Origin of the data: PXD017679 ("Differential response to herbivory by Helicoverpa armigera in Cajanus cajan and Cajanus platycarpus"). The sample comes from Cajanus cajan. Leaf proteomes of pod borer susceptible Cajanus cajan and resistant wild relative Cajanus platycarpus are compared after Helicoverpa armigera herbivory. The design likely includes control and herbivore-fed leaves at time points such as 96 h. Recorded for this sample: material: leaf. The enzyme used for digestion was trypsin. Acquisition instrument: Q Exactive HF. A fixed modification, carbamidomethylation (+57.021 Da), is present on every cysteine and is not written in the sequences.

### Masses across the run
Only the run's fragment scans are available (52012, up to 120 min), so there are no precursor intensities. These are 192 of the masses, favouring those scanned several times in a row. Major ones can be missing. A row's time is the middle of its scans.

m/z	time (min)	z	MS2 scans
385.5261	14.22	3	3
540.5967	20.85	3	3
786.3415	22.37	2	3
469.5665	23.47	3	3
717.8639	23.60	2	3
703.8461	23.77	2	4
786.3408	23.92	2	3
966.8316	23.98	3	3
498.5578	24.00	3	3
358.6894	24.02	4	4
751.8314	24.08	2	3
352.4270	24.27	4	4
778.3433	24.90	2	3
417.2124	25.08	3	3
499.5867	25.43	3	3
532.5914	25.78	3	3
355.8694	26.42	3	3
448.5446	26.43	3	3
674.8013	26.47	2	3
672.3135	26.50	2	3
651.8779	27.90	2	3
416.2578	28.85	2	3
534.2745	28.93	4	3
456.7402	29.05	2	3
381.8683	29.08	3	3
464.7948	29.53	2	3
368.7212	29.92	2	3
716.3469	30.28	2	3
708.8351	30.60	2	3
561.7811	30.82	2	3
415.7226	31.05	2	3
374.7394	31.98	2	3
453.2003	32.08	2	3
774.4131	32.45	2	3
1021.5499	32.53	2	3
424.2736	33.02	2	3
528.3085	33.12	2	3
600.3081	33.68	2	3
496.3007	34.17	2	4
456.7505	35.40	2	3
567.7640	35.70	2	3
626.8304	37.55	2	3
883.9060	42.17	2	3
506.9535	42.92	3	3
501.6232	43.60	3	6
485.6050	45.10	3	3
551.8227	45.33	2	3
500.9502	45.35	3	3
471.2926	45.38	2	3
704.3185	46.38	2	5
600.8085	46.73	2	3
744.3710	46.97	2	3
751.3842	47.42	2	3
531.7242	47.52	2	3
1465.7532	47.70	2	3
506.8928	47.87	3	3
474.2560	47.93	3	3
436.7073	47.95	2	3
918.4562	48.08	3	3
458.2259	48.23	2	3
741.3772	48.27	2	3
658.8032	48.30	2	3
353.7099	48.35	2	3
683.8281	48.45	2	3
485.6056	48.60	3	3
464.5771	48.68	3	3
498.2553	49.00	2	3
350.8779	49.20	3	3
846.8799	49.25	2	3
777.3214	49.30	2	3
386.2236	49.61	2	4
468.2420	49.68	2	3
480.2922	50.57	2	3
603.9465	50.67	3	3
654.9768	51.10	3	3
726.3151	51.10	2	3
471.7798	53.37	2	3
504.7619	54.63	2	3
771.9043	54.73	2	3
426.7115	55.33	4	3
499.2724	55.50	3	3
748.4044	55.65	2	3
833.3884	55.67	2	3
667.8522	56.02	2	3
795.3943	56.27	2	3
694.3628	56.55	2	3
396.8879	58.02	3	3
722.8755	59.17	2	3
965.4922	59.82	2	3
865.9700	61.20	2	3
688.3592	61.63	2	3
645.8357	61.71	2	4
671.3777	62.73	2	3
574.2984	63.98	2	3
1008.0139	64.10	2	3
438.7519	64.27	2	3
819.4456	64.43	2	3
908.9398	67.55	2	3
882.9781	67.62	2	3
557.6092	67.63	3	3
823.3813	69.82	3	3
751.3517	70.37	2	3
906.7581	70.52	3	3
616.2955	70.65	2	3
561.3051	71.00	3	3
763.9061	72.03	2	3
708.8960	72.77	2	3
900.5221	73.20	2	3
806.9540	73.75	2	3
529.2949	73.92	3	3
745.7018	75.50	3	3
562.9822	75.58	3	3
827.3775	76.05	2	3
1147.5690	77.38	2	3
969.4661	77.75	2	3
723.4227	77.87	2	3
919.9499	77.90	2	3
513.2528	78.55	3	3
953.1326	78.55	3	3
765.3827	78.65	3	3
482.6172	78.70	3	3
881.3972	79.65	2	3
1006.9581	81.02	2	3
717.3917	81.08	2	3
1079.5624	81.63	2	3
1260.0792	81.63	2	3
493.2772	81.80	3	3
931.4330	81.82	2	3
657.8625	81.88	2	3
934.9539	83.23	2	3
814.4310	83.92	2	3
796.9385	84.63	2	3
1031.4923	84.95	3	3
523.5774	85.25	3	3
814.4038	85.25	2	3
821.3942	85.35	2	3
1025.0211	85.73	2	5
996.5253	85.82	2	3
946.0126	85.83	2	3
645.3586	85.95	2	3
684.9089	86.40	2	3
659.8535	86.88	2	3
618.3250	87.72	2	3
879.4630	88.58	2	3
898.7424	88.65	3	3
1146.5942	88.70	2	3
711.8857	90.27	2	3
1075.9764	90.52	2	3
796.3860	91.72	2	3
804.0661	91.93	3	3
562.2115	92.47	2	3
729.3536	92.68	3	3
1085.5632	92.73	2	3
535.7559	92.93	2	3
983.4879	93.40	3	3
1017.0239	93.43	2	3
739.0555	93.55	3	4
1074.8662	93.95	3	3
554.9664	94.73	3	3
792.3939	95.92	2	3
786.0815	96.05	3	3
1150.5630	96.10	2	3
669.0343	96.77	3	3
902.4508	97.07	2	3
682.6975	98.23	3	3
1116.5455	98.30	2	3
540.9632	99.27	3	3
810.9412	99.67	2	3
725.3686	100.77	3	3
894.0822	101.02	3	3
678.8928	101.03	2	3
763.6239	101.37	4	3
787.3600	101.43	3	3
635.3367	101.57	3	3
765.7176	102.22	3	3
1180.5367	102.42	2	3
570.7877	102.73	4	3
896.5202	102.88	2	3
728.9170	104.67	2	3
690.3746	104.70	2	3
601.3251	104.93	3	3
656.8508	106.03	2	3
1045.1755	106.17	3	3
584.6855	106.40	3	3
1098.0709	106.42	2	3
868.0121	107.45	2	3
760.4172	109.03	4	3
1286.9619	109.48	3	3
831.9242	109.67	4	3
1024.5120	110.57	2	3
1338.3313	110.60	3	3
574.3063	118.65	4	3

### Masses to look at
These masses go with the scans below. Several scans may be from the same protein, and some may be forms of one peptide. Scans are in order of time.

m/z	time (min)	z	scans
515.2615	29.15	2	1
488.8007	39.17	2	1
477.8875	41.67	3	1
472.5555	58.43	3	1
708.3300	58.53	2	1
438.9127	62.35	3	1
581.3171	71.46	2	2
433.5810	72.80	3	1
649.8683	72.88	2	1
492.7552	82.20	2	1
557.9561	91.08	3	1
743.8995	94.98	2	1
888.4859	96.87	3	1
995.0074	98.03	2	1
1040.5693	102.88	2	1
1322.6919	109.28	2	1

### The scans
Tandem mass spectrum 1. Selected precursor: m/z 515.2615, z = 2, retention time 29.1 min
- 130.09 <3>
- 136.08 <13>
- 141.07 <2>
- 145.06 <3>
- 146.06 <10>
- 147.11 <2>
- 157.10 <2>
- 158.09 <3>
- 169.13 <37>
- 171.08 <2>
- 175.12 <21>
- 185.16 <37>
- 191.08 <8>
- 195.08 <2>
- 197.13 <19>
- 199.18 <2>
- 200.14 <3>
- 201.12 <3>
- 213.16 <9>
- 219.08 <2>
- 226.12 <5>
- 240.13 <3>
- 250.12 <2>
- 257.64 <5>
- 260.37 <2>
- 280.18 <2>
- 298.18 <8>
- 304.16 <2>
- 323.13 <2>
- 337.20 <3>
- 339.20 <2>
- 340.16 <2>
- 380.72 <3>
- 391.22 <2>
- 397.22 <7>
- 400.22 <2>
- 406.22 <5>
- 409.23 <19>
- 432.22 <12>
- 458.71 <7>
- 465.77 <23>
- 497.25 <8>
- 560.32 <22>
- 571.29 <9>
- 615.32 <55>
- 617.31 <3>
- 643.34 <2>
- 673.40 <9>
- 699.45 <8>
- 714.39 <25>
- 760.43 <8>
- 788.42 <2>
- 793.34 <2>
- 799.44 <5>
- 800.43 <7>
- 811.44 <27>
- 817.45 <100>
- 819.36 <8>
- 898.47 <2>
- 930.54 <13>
Rank 1: MSPVTPQNR
Assignment confidence: 95%
From: Cell division protein ftsZ (KK1_010363, A0A151TVL4)
Peaks accounted for:
ion	m/z
y1 +R	175.12
y4++ +PQN	257.64
y5 +T	615.32
y6 +V	714.39
y7 +P	811.44
y7++	406.22
y8 +S	898.47
b2 +MS	219.08
y1-NH3	158.09
y4-NH3	497.25
y7-H2O++	397.22
a2	191.08
internal PVT	298.18
internal PQN	340.16

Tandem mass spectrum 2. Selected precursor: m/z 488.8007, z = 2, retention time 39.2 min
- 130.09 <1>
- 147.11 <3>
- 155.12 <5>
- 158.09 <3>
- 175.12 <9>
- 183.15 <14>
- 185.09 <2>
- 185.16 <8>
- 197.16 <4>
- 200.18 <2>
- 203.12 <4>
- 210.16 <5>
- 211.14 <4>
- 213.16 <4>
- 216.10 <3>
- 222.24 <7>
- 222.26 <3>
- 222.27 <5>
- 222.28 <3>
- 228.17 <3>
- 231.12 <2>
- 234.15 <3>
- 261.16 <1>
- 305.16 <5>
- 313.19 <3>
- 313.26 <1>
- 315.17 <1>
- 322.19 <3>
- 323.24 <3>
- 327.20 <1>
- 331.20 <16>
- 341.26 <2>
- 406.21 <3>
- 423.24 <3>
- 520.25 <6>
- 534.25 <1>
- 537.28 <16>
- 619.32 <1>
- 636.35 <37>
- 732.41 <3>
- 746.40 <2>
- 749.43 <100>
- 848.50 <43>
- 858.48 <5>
Rank 1: KVIVNTFR
Assignment confidence: 99%
From: glutamate synthase (ferredoxin) (KK1_032080, A0A151RUY7)
Peaks accounted for:
ion	m/z
y1 +R	175.12
y2 +F	322.19
y3 +T	423.24
y4 +N	537.28
y5 +V	636.35
y6 +I	749.43
y7 +V	848.50
b2 +KV	228.17
b3 +I	341.26
y1-NH3	158.09
y2-NH3	305.16
y3-NH3	406.21
y4-NH3	520.25
y5-NH3	619.32
y6-NH3	732.41
b2-H2O	210.16
b2-NH3	211.14
b3-H2O	323.24
a2	200.18
a3	313.26
internal VI-CO	185.16
internal VI	213.16
internal NT	216.10
internal VNT	315.17
internal IVN	327.20

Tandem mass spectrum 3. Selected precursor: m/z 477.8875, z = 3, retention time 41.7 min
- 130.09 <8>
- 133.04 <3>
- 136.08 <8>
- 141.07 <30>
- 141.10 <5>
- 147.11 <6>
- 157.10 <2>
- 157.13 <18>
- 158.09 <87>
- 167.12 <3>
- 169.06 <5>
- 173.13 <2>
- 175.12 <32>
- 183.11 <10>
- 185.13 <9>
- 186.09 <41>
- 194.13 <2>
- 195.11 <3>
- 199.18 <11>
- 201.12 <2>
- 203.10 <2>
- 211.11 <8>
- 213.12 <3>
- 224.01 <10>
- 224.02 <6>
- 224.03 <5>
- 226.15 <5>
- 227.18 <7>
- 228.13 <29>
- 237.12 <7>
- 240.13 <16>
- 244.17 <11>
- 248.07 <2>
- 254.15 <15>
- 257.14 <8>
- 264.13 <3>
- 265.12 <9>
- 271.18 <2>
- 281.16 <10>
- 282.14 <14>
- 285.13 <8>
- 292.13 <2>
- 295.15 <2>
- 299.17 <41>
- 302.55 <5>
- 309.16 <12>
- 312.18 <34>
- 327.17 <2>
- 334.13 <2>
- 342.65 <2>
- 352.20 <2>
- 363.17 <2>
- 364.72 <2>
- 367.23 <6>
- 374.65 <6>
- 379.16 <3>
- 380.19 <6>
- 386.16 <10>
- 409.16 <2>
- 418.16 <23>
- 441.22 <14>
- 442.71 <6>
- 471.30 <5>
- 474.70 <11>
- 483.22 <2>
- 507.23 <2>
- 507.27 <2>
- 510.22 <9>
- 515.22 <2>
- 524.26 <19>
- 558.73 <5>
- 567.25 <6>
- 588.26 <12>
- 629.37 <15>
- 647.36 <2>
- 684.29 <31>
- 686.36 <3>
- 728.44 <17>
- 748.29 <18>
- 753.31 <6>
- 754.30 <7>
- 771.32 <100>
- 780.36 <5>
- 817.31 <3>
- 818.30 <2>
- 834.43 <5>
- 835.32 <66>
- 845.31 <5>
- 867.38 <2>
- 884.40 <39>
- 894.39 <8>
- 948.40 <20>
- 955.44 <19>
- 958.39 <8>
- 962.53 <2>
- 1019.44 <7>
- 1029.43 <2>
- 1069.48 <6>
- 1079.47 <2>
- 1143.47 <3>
Rank 1: NALNALSCM(ox)EHR
Assignment confidence: 99%
From: glutamate synthase (ferredoxin) (KK1_032080, A0A151RUY7)
Peaks accounted for:
ion	m/z
y1 +R	175.12
y2 +H	312.18
y3 +E	441.22
y4 +M(ox)	588.26
y5 +C	748.29
y5++	374.65
y6 +S	835.32
y6++	418.16
y7 +L	948.40
y7++	474.70
y8 +A	1019.44
y8++	510.22
y9++ +N	567.25
b2 +NA	186.09
b3 +L	299.17
y2-NH3	295.15
y4-CH4SO	524.26
y5-CH4SO	684.29
y5-CH4SO++	342.65
y6-CH4SO	771.32
y6-H2O	817.31
y6-NH3	818.30
y6-CH4SO++	386.16
y6-H2O++	409.16
y7-CH4SO	884.40
y7-CH4SO++	442.71
y8-CH4SO	955.44
y9-CH4SO	1069.48
y9-NH3++	558.73
b2-NH3	169.06
b3-H2O	281.16
b3-NH3	282.14
a2	158.09
a3	271.18
internal AL-CO	157.13
internal LS-CO	173.13
internal LS-H2O	183.11
internal AL	185.13
internal LS	201.12
internal LN	228.13
internal SC	248.07
immonium C(cam)	133.04

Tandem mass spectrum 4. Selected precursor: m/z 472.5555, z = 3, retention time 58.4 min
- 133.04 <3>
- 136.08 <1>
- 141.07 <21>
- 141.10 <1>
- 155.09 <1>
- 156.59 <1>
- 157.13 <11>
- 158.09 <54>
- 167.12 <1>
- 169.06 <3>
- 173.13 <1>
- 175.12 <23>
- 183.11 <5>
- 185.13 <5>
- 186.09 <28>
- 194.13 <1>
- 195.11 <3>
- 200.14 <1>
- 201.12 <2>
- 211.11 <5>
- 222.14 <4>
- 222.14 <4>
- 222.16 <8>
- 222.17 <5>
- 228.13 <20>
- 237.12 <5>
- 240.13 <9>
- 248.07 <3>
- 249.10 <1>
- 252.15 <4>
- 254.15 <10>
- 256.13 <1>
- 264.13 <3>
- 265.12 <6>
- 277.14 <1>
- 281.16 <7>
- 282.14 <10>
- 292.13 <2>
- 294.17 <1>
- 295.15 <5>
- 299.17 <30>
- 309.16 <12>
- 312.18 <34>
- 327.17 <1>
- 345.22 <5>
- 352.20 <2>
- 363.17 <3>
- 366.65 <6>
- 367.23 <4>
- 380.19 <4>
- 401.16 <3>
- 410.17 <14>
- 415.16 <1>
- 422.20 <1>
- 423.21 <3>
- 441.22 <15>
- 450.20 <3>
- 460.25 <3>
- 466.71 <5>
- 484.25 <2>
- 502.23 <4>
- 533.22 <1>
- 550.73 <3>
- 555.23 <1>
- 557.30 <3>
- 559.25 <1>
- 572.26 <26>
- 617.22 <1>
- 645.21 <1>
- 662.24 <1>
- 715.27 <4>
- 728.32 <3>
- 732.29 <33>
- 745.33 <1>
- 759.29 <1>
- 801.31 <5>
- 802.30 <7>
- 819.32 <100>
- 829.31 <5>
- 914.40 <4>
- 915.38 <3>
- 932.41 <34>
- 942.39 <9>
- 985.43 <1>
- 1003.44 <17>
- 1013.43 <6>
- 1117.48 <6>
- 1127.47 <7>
Compared with scan 3, the neutral mass is about 16.00 Da lighter. The peaks in common include that scan's b2, b3, y1, y2 and y3. Shifted by that mass, divided by the ion's charge: scan 3's y4 to 572.26, y5 to 732.29, y5++ to 366.65, y6 to 819.32, y6++ to 410.17.
Rank 1: NALNALSCMEHR
Assignment confidence: 99%
From: glutamate synthase (ferredoxin) (KK1_032080, A0A151RUY7)
Peaks accounted for:
ion	m/z
y1 +R	175.12
y2 +H	312.18
y2++	156.59
y3 +E	441.22
y4 +M	572.26
y5 +C	732.29
y5++	366.65
y6 +S	819.32
y6++	410.17
y7 +L	932.41
y7++	466.71
y8 +A	1003.44
y8++	502.23
y9 +N	1117.48
y9++	559.25
b2 +NA	186.09
b3 +L	299.17
b5 +NA	484.25
y2-H2O	294.17
y2-NH3	295.15
y3-H2O	423.21
y4-NH3	555.23
y5-NH3	715.27
y6-H2O	801.31
y6-NH3	802.30
y6-H2O++	401.16
y7-H2O	914.40
y7-NH3	915.38
y8-H2O	985.43
y9-NH3++	550.73
b2-NH3	169.06
b3-H2O	281.16
b3-NH3	282.14
a2	158.09
internal AL-CO	157.13
internal LS-CO	173.13
internal LS-H2O	183.11
internal AL	185.13
internal LN-CO	200.14
internal LS	201.12
internal LN	228.13
internal SC	248.07
immonium C(cam)	133.04

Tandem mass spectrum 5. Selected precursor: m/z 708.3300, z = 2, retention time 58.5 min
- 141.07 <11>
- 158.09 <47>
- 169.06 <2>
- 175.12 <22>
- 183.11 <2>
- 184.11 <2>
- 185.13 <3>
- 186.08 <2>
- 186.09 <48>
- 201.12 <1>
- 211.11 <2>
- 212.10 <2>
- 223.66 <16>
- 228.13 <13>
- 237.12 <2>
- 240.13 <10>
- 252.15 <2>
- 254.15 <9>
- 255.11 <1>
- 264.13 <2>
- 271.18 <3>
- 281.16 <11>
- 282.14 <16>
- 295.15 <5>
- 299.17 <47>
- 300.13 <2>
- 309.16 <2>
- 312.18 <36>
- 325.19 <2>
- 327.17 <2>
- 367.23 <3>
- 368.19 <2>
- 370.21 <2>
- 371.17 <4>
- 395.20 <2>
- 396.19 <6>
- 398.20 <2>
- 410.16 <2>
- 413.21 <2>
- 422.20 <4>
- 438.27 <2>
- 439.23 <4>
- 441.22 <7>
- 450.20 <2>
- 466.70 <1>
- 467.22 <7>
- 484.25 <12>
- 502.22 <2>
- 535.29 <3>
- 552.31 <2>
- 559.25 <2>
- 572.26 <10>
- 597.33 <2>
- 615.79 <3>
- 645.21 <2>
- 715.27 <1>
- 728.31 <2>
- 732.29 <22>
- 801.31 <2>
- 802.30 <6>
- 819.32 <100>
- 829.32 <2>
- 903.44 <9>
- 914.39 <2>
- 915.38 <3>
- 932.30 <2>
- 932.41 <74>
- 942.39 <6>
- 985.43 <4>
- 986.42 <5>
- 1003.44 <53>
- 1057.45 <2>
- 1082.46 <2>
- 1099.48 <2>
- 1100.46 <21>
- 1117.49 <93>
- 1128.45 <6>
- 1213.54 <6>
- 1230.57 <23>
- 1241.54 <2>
The same neutral mass as scan 4, at another charge and at about the same time. The peaks in common include scan 4's y6, y6++, y7, y7++, y8, y8++, y9 and y9++.
Rank 1: NALNALSCMEHR
Assignment confidence: 99%
From: glutamate synthase (ferredoxin) (KK1_032080, A0A151RUY7)
Peaks accounted for:
ion	m/z
y1 +R	175.12
y2 +H	312.18
y3 +E	441.22
y4 +M	572.26
y5 +C	732.29
y6 +S	819.32
y6++	410.16
y7 +L	932.41
y7++	466.70
y8 +A	1003.44
y8++	502.22
y9 +N	1117.49
y9++	559.25
y10 +L	1230.57
y10++	615.79
b2 +NA	186.09
b3 +L	299.17
b4 +N	413.21
b5 +A	484.25
b6 +L	597.33
b11	1241.54
y2-NH3	295.15
y5-NH3	715.27
y6-H2O	801.31
y6-NH3	802.30
y7-H2O	914.39
y7-NH3	915.38
y8-H2O	985.43
y8-NH3	986.42
y9-H2O	1099.48
y9-NH3	1100.46
y10-NH3	1213.54
b2-NH3	169.06
b3-H2O	281.16
b3-NH3	282.14
b4-H2O	395.20
b4-NH3	396.19
b5-NH3	467.22
a2	158.09
a3	271.18
internal LS-H2O	183.11
internal AL	185.13
internal LS	201.12
internal LN	228.13
internal ALNA	370.21

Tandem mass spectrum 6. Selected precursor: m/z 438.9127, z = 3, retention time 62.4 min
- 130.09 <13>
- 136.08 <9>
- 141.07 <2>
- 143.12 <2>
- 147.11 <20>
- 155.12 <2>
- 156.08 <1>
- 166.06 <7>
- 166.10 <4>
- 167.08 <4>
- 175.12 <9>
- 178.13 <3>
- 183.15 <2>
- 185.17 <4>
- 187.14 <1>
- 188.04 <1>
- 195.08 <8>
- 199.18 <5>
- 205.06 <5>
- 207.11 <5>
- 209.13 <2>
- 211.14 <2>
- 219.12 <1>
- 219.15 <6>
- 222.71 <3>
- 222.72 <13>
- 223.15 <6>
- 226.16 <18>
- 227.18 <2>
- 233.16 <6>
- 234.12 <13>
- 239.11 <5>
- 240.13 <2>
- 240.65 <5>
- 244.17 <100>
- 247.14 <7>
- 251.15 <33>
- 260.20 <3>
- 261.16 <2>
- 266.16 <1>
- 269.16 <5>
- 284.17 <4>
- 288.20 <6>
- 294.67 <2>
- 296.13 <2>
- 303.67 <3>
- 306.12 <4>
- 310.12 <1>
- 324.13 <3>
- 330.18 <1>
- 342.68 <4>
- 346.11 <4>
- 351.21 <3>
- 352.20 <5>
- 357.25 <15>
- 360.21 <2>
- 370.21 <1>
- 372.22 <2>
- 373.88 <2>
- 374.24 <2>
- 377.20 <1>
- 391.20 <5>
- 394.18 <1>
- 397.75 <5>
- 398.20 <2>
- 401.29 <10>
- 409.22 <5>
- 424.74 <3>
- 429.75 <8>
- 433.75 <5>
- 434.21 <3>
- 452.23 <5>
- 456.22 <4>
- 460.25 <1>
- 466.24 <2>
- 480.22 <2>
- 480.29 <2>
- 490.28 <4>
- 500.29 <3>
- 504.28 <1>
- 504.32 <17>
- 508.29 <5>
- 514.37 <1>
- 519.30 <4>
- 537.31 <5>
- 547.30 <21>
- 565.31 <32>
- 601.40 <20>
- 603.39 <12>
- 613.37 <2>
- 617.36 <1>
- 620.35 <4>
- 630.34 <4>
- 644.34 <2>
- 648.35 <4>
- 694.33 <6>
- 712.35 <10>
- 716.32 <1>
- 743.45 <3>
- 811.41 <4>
Rank 1: LHTGVGM(ox)VFLPK
Assignment confidence: 99%
From: glutamate synthase (ferredoxin) (KK1_032080, A0A151RUY7)
Peaks accounted for:
ion	m/z
y1 +K	147.11
y2 +P	244.17
y3 +L	357.25
y4 +F	504.32
y5 +V	603.39
b2 +LH	251.15
b3 +T	352.20
b4 +G	409.22
b5 +V	508.29
b6 +G	565.31
b7 +M(ox)	712.35
b8 +V	811.41
y1-NH3	130.09
y2-H2O	226.16
y7-CH4SO	743.45
b4-H2O	391.20
b5-H2O	490.28
b6-H2O	547.30
b7-CH4SO	648.35
b7-H2O	694.33
a2	223.15
a5	480.29
a6	537.31
internal LP-CO	183.15
internal GM(ox)	205.06
internal LP	211.14
internal VF-CO	219.15
internal FL-CO	233.16
internal HT	239.11
internal VF	247.14
internal FL	261.16
internal HTG	296.13
internal M(ox)VF	394.18

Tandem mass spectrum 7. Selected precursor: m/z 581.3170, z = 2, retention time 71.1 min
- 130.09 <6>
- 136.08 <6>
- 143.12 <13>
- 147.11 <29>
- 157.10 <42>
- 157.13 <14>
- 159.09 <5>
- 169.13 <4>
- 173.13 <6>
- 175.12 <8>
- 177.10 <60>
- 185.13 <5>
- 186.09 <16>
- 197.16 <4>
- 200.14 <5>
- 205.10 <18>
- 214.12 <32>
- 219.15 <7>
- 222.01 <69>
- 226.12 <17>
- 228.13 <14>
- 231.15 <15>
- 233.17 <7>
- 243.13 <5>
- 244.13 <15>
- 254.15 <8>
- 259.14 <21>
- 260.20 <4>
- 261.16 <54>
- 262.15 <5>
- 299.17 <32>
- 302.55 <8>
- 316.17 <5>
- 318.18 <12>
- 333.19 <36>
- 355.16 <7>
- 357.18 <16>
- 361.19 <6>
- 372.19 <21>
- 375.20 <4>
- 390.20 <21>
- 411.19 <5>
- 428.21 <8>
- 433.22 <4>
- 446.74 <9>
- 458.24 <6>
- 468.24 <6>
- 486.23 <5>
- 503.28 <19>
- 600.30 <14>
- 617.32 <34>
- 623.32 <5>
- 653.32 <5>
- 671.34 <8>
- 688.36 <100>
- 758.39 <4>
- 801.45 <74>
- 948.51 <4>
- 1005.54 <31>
Rank 1: GVGFIANLENK
Assignment confidence: 99%
From: glutamate synthase (ferredoxin) (KK1_032080, A0A151RUY7)
Peaks accounted for:
ion	m/z
y1 +K	147.11
y2 +N	261.16
y3 +E	390.20
y4 +L	503.28
y5 +N	617.32
y6 +A	688.36
y7 +I	801.45
y8 +F	948.51
y9 +G	1005.54
b2 +GV	157.10
b3 +G	214.12
b4 +F	361.19
y1-NH3	130.09
y2-NH3	244.13
y3-H2O	372.19
y5-NH3	600.30
y6-NH3	671.34
a4	333.19
internal IA-CO	157.13
internal GF-CO	177.10
internal IA	185.13
internal AN	186.09
internal NL-CO	200.14
internal GF	205.10
internal NL	228.13
internal LE	243.13
internal IAN	299.17
internal GFI	318.18
internal NLE	357.18
internal ANLE	428.21

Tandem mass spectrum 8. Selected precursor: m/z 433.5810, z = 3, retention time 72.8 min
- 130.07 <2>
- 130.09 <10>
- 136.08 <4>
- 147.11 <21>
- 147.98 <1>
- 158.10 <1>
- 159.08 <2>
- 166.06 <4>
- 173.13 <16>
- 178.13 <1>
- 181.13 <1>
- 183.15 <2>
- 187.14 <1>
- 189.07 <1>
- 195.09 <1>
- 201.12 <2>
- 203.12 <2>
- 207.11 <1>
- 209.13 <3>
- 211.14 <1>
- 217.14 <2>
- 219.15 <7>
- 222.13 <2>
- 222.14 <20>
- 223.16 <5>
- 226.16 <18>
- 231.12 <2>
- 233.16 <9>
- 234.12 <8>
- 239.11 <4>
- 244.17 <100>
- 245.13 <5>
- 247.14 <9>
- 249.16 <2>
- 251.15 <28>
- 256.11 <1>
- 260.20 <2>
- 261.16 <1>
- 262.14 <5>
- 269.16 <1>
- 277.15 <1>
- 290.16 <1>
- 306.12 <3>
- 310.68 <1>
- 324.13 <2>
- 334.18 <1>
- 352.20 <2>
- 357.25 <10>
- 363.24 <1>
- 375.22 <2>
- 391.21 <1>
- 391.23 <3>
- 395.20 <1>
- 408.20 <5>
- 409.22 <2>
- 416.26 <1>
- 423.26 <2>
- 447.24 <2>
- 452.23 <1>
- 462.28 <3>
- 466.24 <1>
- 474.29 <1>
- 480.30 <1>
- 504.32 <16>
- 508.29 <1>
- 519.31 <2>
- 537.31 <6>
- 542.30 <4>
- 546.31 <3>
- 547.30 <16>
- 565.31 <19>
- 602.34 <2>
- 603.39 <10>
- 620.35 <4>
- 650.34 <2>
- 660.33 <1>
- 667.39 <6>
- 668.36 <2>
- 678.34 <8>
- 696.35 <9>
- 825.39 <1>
Relative to scan 6, the neutral mass is about 16.00 Da lighter. Recurring here: that scan's b4, b5, b6, y1, y2, y3, y4 and y5. Shifted by that mass: that scan's b7 to 696.35.
Rank 1: LHTGVGMVFLPK
Assignment confidence: 99%
From: glutamate synthase (ferredoxin) (KK1_032080, A0A151RUY7)
Peaks accounted for:
ion	m/z
y1 +K	147.11
y2 +P	244.17
y3 +L	357.25
y4 +F	504.32
y5 +V	603.39
b2 +LH	251.15
b3 +T	352.20
b4 +G	409.22
b5 +V	508.29
b6 +G	565.31
b7 +M	696.35
y1-NH3	130.09
y2-H2O	226.16
b3-H2O	334.18
b4-H2O	391.21
b6-H2O	547.30
b7-H2O	678.34
a2	223.16
a5	480.30
a6	537.31
a7	668.36
internal TG	159.08
internal LP-CO	183.15
internal GM	189.07
internal MV-CO	203.12
internal LP	211.14
internal VF-CO	219.15
internal MV	231.12
internal FL-CO	233.16
internal HT	239.11
internal VF	247.14
internal FL	261.16
internal HTGV	395.20

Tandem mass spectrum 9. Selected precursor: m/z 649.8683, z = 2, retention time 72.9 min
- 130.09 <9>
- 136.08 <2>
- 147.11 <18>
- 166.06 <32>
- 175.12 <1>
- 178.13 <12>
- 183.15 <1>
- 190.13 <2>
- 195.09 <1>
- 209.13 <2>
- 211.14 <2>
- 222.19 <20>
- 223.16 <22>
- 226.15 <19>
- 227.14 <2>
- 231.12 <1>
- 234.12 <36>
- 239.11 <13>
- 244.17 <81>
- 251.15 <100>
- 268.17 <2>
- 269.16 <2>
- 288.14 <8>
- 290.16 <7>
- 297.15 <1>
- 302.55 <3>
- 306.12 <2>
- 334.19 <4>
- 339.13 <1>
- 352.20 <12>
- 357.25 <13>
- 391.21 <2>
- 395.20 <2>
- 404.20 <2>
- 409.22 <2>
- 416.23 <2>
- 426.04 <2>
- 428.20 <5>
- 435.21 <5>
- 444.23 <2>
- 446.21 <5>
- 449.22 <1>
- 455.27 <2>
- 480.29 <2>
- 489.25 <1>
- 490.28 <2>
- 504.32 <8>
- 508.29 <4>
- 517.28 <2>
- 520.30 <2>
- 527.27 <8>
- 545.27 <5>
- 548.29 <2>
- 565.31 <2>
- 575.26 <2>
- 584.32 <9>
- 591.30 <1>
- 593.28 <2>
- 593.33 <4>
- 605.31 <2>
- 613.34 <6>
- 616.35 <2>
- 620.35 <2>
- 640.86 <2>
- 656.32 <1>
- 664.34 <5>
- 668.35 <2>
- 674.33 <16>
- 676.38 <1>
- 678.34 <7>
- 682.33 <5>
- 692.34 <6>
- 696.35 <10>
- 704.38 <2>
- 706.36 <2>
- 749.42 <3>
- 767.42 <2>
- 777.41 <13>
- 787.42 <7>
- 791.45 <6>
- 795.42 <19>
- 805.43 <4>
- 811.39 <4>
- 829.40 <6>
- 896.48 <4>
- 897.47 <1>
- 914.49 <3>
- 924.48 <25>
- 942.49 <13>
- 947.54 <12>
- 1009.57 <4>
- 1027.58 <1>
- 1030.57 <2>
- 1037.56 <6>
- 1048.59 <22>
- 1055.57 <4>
The same neutral mass as scan 8, in a different charge state and at about the same time. Recurring here: that scan's b4, b5, b6, b7, y1, y2, y3 and y4.
Rank 1: LHTGVGMVFLPK
Assignment confidence: 99%
From: glutamate synthase (ferredoxin) (KK1_032080, A0A151RUY7)
Peaks accounted for:
ion	m/z
y1 +K	147.11
y2 +P	244.17
y3 +L	357.25
y4 +F	504.32
y7 +GMV	791.45
y9 +GV	947.54
y10 +T	1048.59
y11++ +H	593.33
b2 +LH	251.15
b3 +T	352.20
b4 +G	409.22
b5 +V	508.29
b6 +G	565.31
b7 +M	696.35
b8 +V	795.42
b9 +F	942.49
b10 +L	1055.57
y1-NH3	130.09
y2-H2O	226.15
y2-NH3	227.14
y10-H2O	1030.57
y11-H2O++	584.32
b3-H2O	334.19
b4-H2O	391.21
b5-H2O	490.28
b7-H2O	678.34
b8-H2O	777.41
b9-H2O	924.48
b10-H2O	1037.56
a2	223.16
a5	480.29
a7	668.35
a8	767.42
a9	914.49
a10	1027.58
p-H2O++	640.86
internal LP-CO	183.15
internal LP	211.14
internal MV	231.12
internal HT	239.11
internal VGM	288.14
internal HTGV	395.20
internal GMVF	435.21

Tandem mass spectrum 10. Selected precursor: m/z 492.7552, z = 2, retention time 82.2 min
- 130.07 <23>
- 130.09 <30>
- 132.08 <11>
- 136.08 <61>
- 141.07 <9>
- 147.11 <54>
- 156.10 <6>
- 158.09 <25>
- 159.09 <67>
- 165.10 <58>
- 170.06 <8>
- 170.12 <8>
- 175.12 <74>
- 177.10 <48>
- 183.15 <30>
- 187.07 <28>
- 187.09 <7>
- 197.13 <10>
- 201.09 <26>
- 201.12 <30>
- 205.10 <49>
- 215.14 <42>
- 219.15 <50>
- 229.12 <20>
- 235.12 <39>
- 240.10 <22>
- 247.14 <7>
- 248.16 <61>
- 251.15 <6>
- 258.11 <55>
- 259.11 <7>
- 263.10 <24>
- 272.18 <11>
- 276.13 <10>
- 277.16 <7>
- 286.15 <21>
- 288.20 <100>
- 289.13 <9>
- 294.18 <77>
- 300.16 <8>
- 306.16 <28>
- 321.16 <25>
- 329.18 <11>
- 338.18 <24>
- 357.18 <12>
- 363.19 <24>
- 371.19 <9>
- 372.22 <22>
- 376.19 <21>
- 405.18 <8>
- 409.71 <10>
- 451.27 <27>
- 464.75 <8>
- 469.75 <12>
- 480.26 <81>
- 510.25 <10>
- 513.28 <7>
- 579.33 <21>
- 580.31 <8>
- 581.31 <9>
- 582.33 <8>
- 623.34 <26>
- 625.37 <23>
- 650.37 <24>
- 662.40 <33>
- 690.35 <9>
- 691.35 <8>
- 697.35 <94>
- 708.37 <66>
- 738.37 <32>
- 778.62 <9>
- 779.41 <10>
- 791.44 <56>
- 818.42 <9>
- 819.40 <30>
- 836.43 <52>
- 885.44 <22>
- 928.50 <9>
Rank 1: VFDLFDTK
Assignment confidence: 90%
From: Calcineurin B-like protein (KK1_026036, A0A151SBG8)
Peaks accounted for:
ion	m/z
y1 +K	147.11
y2 +T	248.16
y3 +D	363.19
y4 +F	510.25
y5 +L	623.34
y6 +D	738.37
y7 +F	885.44
b2 +VF	247.14
y1-NH3	130.09
a2	219.15
Probable second peptide in the scan: FGEAVWFK (2+, m/z 492.25): b2 205.10, y2 294.18, b4 405.18, y3 480.26, y4 579.33, y5 650.37, y6 779.41, y7 836.43

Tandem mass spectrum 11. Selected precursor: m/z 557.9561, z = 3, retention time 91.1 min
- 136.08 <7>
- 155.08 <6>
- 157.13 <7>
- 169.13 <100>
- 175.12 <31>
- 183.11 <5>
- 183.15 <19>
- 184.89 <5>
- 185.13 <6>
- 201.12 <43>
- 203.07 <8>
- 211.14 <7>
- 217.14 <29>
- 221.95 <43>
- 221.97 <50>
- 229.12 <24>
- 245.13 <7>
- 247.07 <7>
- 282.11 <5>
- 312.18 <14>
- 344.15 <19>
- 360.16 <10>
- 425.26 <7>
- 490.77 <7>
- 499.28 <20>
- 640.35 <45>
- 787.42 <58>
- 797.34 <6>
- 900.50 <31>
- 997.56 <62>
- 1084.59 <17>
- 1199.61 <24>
Rank 1: LMDLDSPLFNTLHR
Assignment confidence: 99%
From: 17.9 kDa class II heat shock protein (KK1_041219, A0A151R4U7)
Peaks accounted for:
ion	m/z
y1 +R	175.12
y2 +H	312.18
y3 +L	425.26
y5 +NT	640.35
y6 +F	787.42
y7 +L	900.50
y8 +P	997.56
y8++	499.28
y9 +S	1084.59
y10 +D	1199.61
b2 +LM	245.13
b3 +D	360.16
y8-NH3++	490.77
a2	217.14
internal PL-CO	183.15
internal DL-CO	201.12
internal DS	203.07
internal PL	211.14
internal DL	229.12
internal MD	247.07
internal DLD	344.15

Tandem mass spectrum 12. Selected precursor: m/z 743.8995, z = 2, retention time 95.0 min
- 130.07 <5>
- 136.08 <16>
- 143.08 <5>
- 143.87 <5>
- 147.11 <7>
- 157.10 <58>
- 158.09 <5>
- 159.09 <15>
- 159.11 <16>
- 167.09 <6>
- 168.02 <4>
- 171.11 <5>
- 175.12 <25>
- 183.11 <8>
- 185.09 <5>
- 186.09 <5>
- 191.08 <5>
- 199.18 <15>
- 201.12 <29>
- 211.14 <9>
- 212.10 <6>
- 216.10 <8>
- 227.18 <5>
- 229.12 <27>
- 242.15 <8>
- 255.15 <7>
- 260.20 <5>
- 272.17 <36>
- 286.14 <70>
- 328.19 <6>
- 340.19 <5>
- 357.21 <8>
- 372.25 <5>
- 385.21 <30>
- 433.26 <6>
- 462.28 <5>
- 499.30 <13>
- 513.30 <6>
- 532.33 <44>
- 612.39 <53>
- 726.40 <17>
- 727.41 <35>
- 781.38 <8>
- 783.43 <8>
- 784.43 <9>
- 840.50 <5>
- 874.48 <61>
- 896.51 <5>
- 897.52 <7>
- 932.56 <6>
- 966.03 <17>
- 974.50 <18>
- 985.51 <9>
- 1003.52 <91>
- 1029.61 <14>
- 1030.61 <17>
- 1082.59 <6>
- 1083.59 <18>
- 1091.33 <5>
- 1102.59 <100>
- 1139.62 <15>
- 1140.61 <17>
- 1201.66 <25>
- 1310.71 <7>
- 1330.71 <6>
Rank 1: GVEVVEFDILNPR
Assignment confidence: 99%
From: 5-amino-6-(5-phosphoribosylamino)uracil reductase (KK1_018760, A0A151TAT0)
Peaks accounted for:
ion	m/z
y1 +R	175.12
y2 +P	272.17
y4 +LN	499.30
y5 +I	612.39
y6 +D	727.41
y7 +F	874.48
y8 +E	1003.52
y9 +V	1102.59
y10 +V	1201.66
y11 +E	1330.71
b2 +GV	157.10
b3 +E	286.14
b4 +V	385.21
y1-NH3	158.09
y2-NH3	255.15
y8-H2O	985.51
a4	357.21
internal IL-CO	199.18
internal VE-CO	201.12
internal NP	212.10
internal IL	227.18
internal VE	229.12
internal VEV	328.19

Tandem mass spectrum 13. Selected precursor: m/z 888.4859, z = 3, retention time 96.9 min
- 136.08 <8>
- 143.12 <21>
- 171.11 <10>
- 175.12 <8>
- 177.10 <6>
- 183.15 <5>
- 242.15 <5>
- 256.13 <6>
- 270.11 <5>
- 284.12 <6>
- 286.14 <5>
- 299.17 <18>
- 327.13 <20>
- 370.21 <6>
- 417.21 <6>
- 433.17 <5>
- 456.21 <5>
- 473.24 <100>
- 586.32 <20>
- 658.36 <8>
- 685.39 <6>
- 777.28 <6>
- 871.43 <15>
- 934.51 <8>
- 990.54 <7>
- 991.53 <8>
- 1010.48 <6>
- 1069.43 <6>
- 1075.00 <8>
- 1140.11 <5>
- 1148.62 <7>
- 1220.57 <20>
Rank 1: AVQAQEGIAALRDNVDTLIVIPNDK
Assignment confidence: 90%
From: Cell division protein ftsZ (KK1_010363, A0A151TVL4)
Peaks accounted for:
ion	m/z
y4	473.24
y5 +I	586.32
y6 +V	685.39
b2 +AV	171.11
b3 +Q	299.17
b4 +A	370.21
y4-NH3	456.21
a2	143.12
internal GIA	242.15
internal PND	327.13

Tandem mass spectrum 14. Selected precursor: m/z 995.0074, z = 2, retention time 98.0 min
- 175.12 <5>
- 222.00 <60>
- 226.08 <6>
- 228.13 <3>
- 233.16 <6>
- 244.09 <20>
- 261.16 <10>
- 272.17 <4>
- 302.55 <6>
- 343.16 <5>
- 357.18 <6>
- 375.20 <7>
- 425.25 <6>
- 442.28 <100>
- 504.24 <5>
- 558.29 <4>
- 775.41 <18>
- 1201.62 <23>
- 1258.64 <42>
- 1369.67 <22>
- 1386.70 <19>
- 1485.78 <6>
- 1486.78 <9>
Rank 1: FLNEVQGPESIAFDPLGR
Assignment confidence: 99%
From: Adipocyte plasma membrane-associated protein (KK1_038973, A0A151RAQ2)
Peaks accounted for:
ion	m/z
y1 +R	175.12
y4 +PLG	442.28
y7 +AFD	775.41
y11	1201.62
y12 +G	1258.64
y13 +Q	1386.70
y14 +V	1485.78
b2 +FL	261.16
b3 +N	375.20
b4 +E	504.24
y4-NH3	425.25
y13-NH3	1369.67
a2	233.16
internal NE-H2O	226.08
internal LN	228.13
internal NE	244.09
internal NEV	343.16
internal LNE	357.18
y14 iso1	1486.78

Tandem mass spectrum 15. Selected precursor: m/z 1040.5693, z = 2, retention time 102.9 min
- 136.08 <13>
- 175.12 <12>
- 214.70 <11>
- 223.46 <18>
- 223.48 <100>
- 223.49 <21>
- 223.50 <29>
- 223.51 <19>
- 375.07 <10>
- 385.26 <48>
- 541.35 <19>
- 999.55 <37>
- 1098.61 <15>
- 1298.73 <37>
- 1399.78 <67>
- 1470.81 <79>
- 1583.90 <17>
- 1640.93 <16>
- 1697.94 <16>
Rank 1: VGPEGGLATSLVTEVEGVPLR
Assignment confidence: 99%
From: Adipocyte plasma membrane-associated protein (KK1_038973, A0A151RAQ2)
Peaks accounted for:
ion	m/z
y1 +R	175.12
y3 +PL	385.26
y5 +GV	541.35
y9	999.55
y10 +V	1098.61
y12 +SL	1298.73
y13 +T	1399.78
y14 +A	1470.81
y15 +L	1583.90
y16 +G	1640.93
y17 +G	1697.94

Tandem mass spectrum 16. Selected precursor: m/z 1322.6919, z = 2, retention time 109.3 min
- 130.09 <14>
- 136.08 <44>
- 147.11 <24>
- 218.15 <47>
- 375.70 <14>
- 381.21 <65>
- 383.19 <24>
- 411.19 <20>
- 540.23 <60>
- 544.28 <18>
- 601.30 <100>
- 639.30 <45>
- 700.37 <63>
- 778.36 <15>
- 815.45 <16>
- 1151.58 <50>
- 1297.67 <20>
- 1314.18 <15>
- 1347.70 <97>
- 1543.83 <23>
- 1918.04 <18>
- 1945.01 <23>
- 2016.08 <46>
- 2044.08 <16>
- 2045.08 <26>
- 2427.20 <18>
Rank 1: (pyro)-QEGLEVLGWRPVPVNTSVVGYYAK
Assignment confidence: 99%
From: glutamate synthase (ferredoxin) (KK1_032080, A0A151RUY7)
Peaks accounted for:
ion	m/z
y1 +K	147.11
y2 +A	218.15
y3 +Y	381.21
y4 +Y	544.28
y5 +G	601.30
y6 +V	700.37
y12	1297.67
b4	411.19
b5 +E	540.23
b6 +V	639.30
b10	1151.58
b12 +PV	1347.70
b14 +PV	1543.83
b18	1945.01
b19 +V	2044.08
y1-NH3	130.09
a4	383.19
a19	2016.08
p-NH3++	1314.18
immonium Y	136.08
b19 iso1	2045.08

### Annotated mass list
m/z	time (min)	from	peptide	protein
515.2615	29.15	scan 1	MSPVTPQNR	Cell division protein ftsZ (A0A151TVL4)
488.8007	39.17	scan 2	KVIVNTFR	glutamate synthase (ferredoxin) (A0A151RUY7)
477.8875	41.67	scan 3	NALNALSCM(ox)EHR	glutamate synthase (ferredoxin) (A0A151RUY7)
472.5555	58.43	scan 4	NALNALSCMEHR	glutamate synthase (ferredoxin) (A0A151RUY7)
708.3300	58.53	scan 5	NALNALSCMEHR	glutamate synthase (ferredoxin) (A0A151RUY7)
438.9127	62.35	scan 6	LHTGVGM(ox)VFLPK	glutamate synthase (ferredoxin) (A0A151RUY7)
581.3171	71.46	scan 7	GVGFIANLENK	glutamate synthase (ferredoxin) (A0A151RUY7)
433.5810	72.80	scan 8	LHTGVGMVFLPK	glutamate synthase (ferredoxin) (A0A151RUY7)
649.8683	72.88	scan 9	LHTGVGMVFLPK	glutamate synthase (ferredoxin) (A0A151RUY7)
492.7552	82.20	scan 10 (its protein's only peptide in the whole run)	VFDLFDTK	Calcineurin B-like protein (A0A151SBG8) (rests on one peptide)
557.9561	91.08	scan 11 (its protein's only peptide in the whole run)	LMDLDSPLFNTLHR	17.9 kDa class II heat shock protein (A0A151R4U7) (rests on one peptide)
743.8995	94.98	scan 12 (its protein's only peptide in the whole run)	GVEVVEFDILNPR	5-amino-6-(5-phosphoribosylamino)uracil reductase (A0A151TAT0) (rests on one peptide)
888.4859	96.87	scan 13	AVQAQEGIAALRDNVDTLIVIPNDK	Cell division protein ftsZ (A0A151TVL4)
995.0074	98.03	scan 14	FLNEVQGPESIAFDPLGR	Adipocyte plasma membrane-associated protein (A0A151RAQ2)
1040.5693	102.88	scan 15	VGPEGGLATSLVTEVEGVPLR	Adipocyte plasma membrane-associated protein (A0A151RAQ2)
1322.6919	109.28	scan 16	(pyro)-QEGLEVLGWRPVPVNTSVVGYYAK	glutamate synthase (ferredoxin) (A0A151RUY7)

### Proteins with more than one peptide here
- Scans 1 and 13: 2 peptides of Cell division protein ftsZ (KK1_010363, A0A151TVL4). These scans cover residues 23-31 and 117-141 of its 342 residues.
- Scans 2, 3, 4, 5, 6, 7, 8, 9 and 16: 5 peptides of glutamate synthase (ferredoxin) (KK1_032080, A0A151RUY7). These scans cover residues 102-112, 120-131, 170-181 and 191-222 of its 1617 residues.
- Scans 14 and 15: 2 peptides of Adipocyte plasma membrane-associated protein (KK1_038973, A0A151RAQ2). These scans cover residues 64-81 and 159-179 of its 393 residues.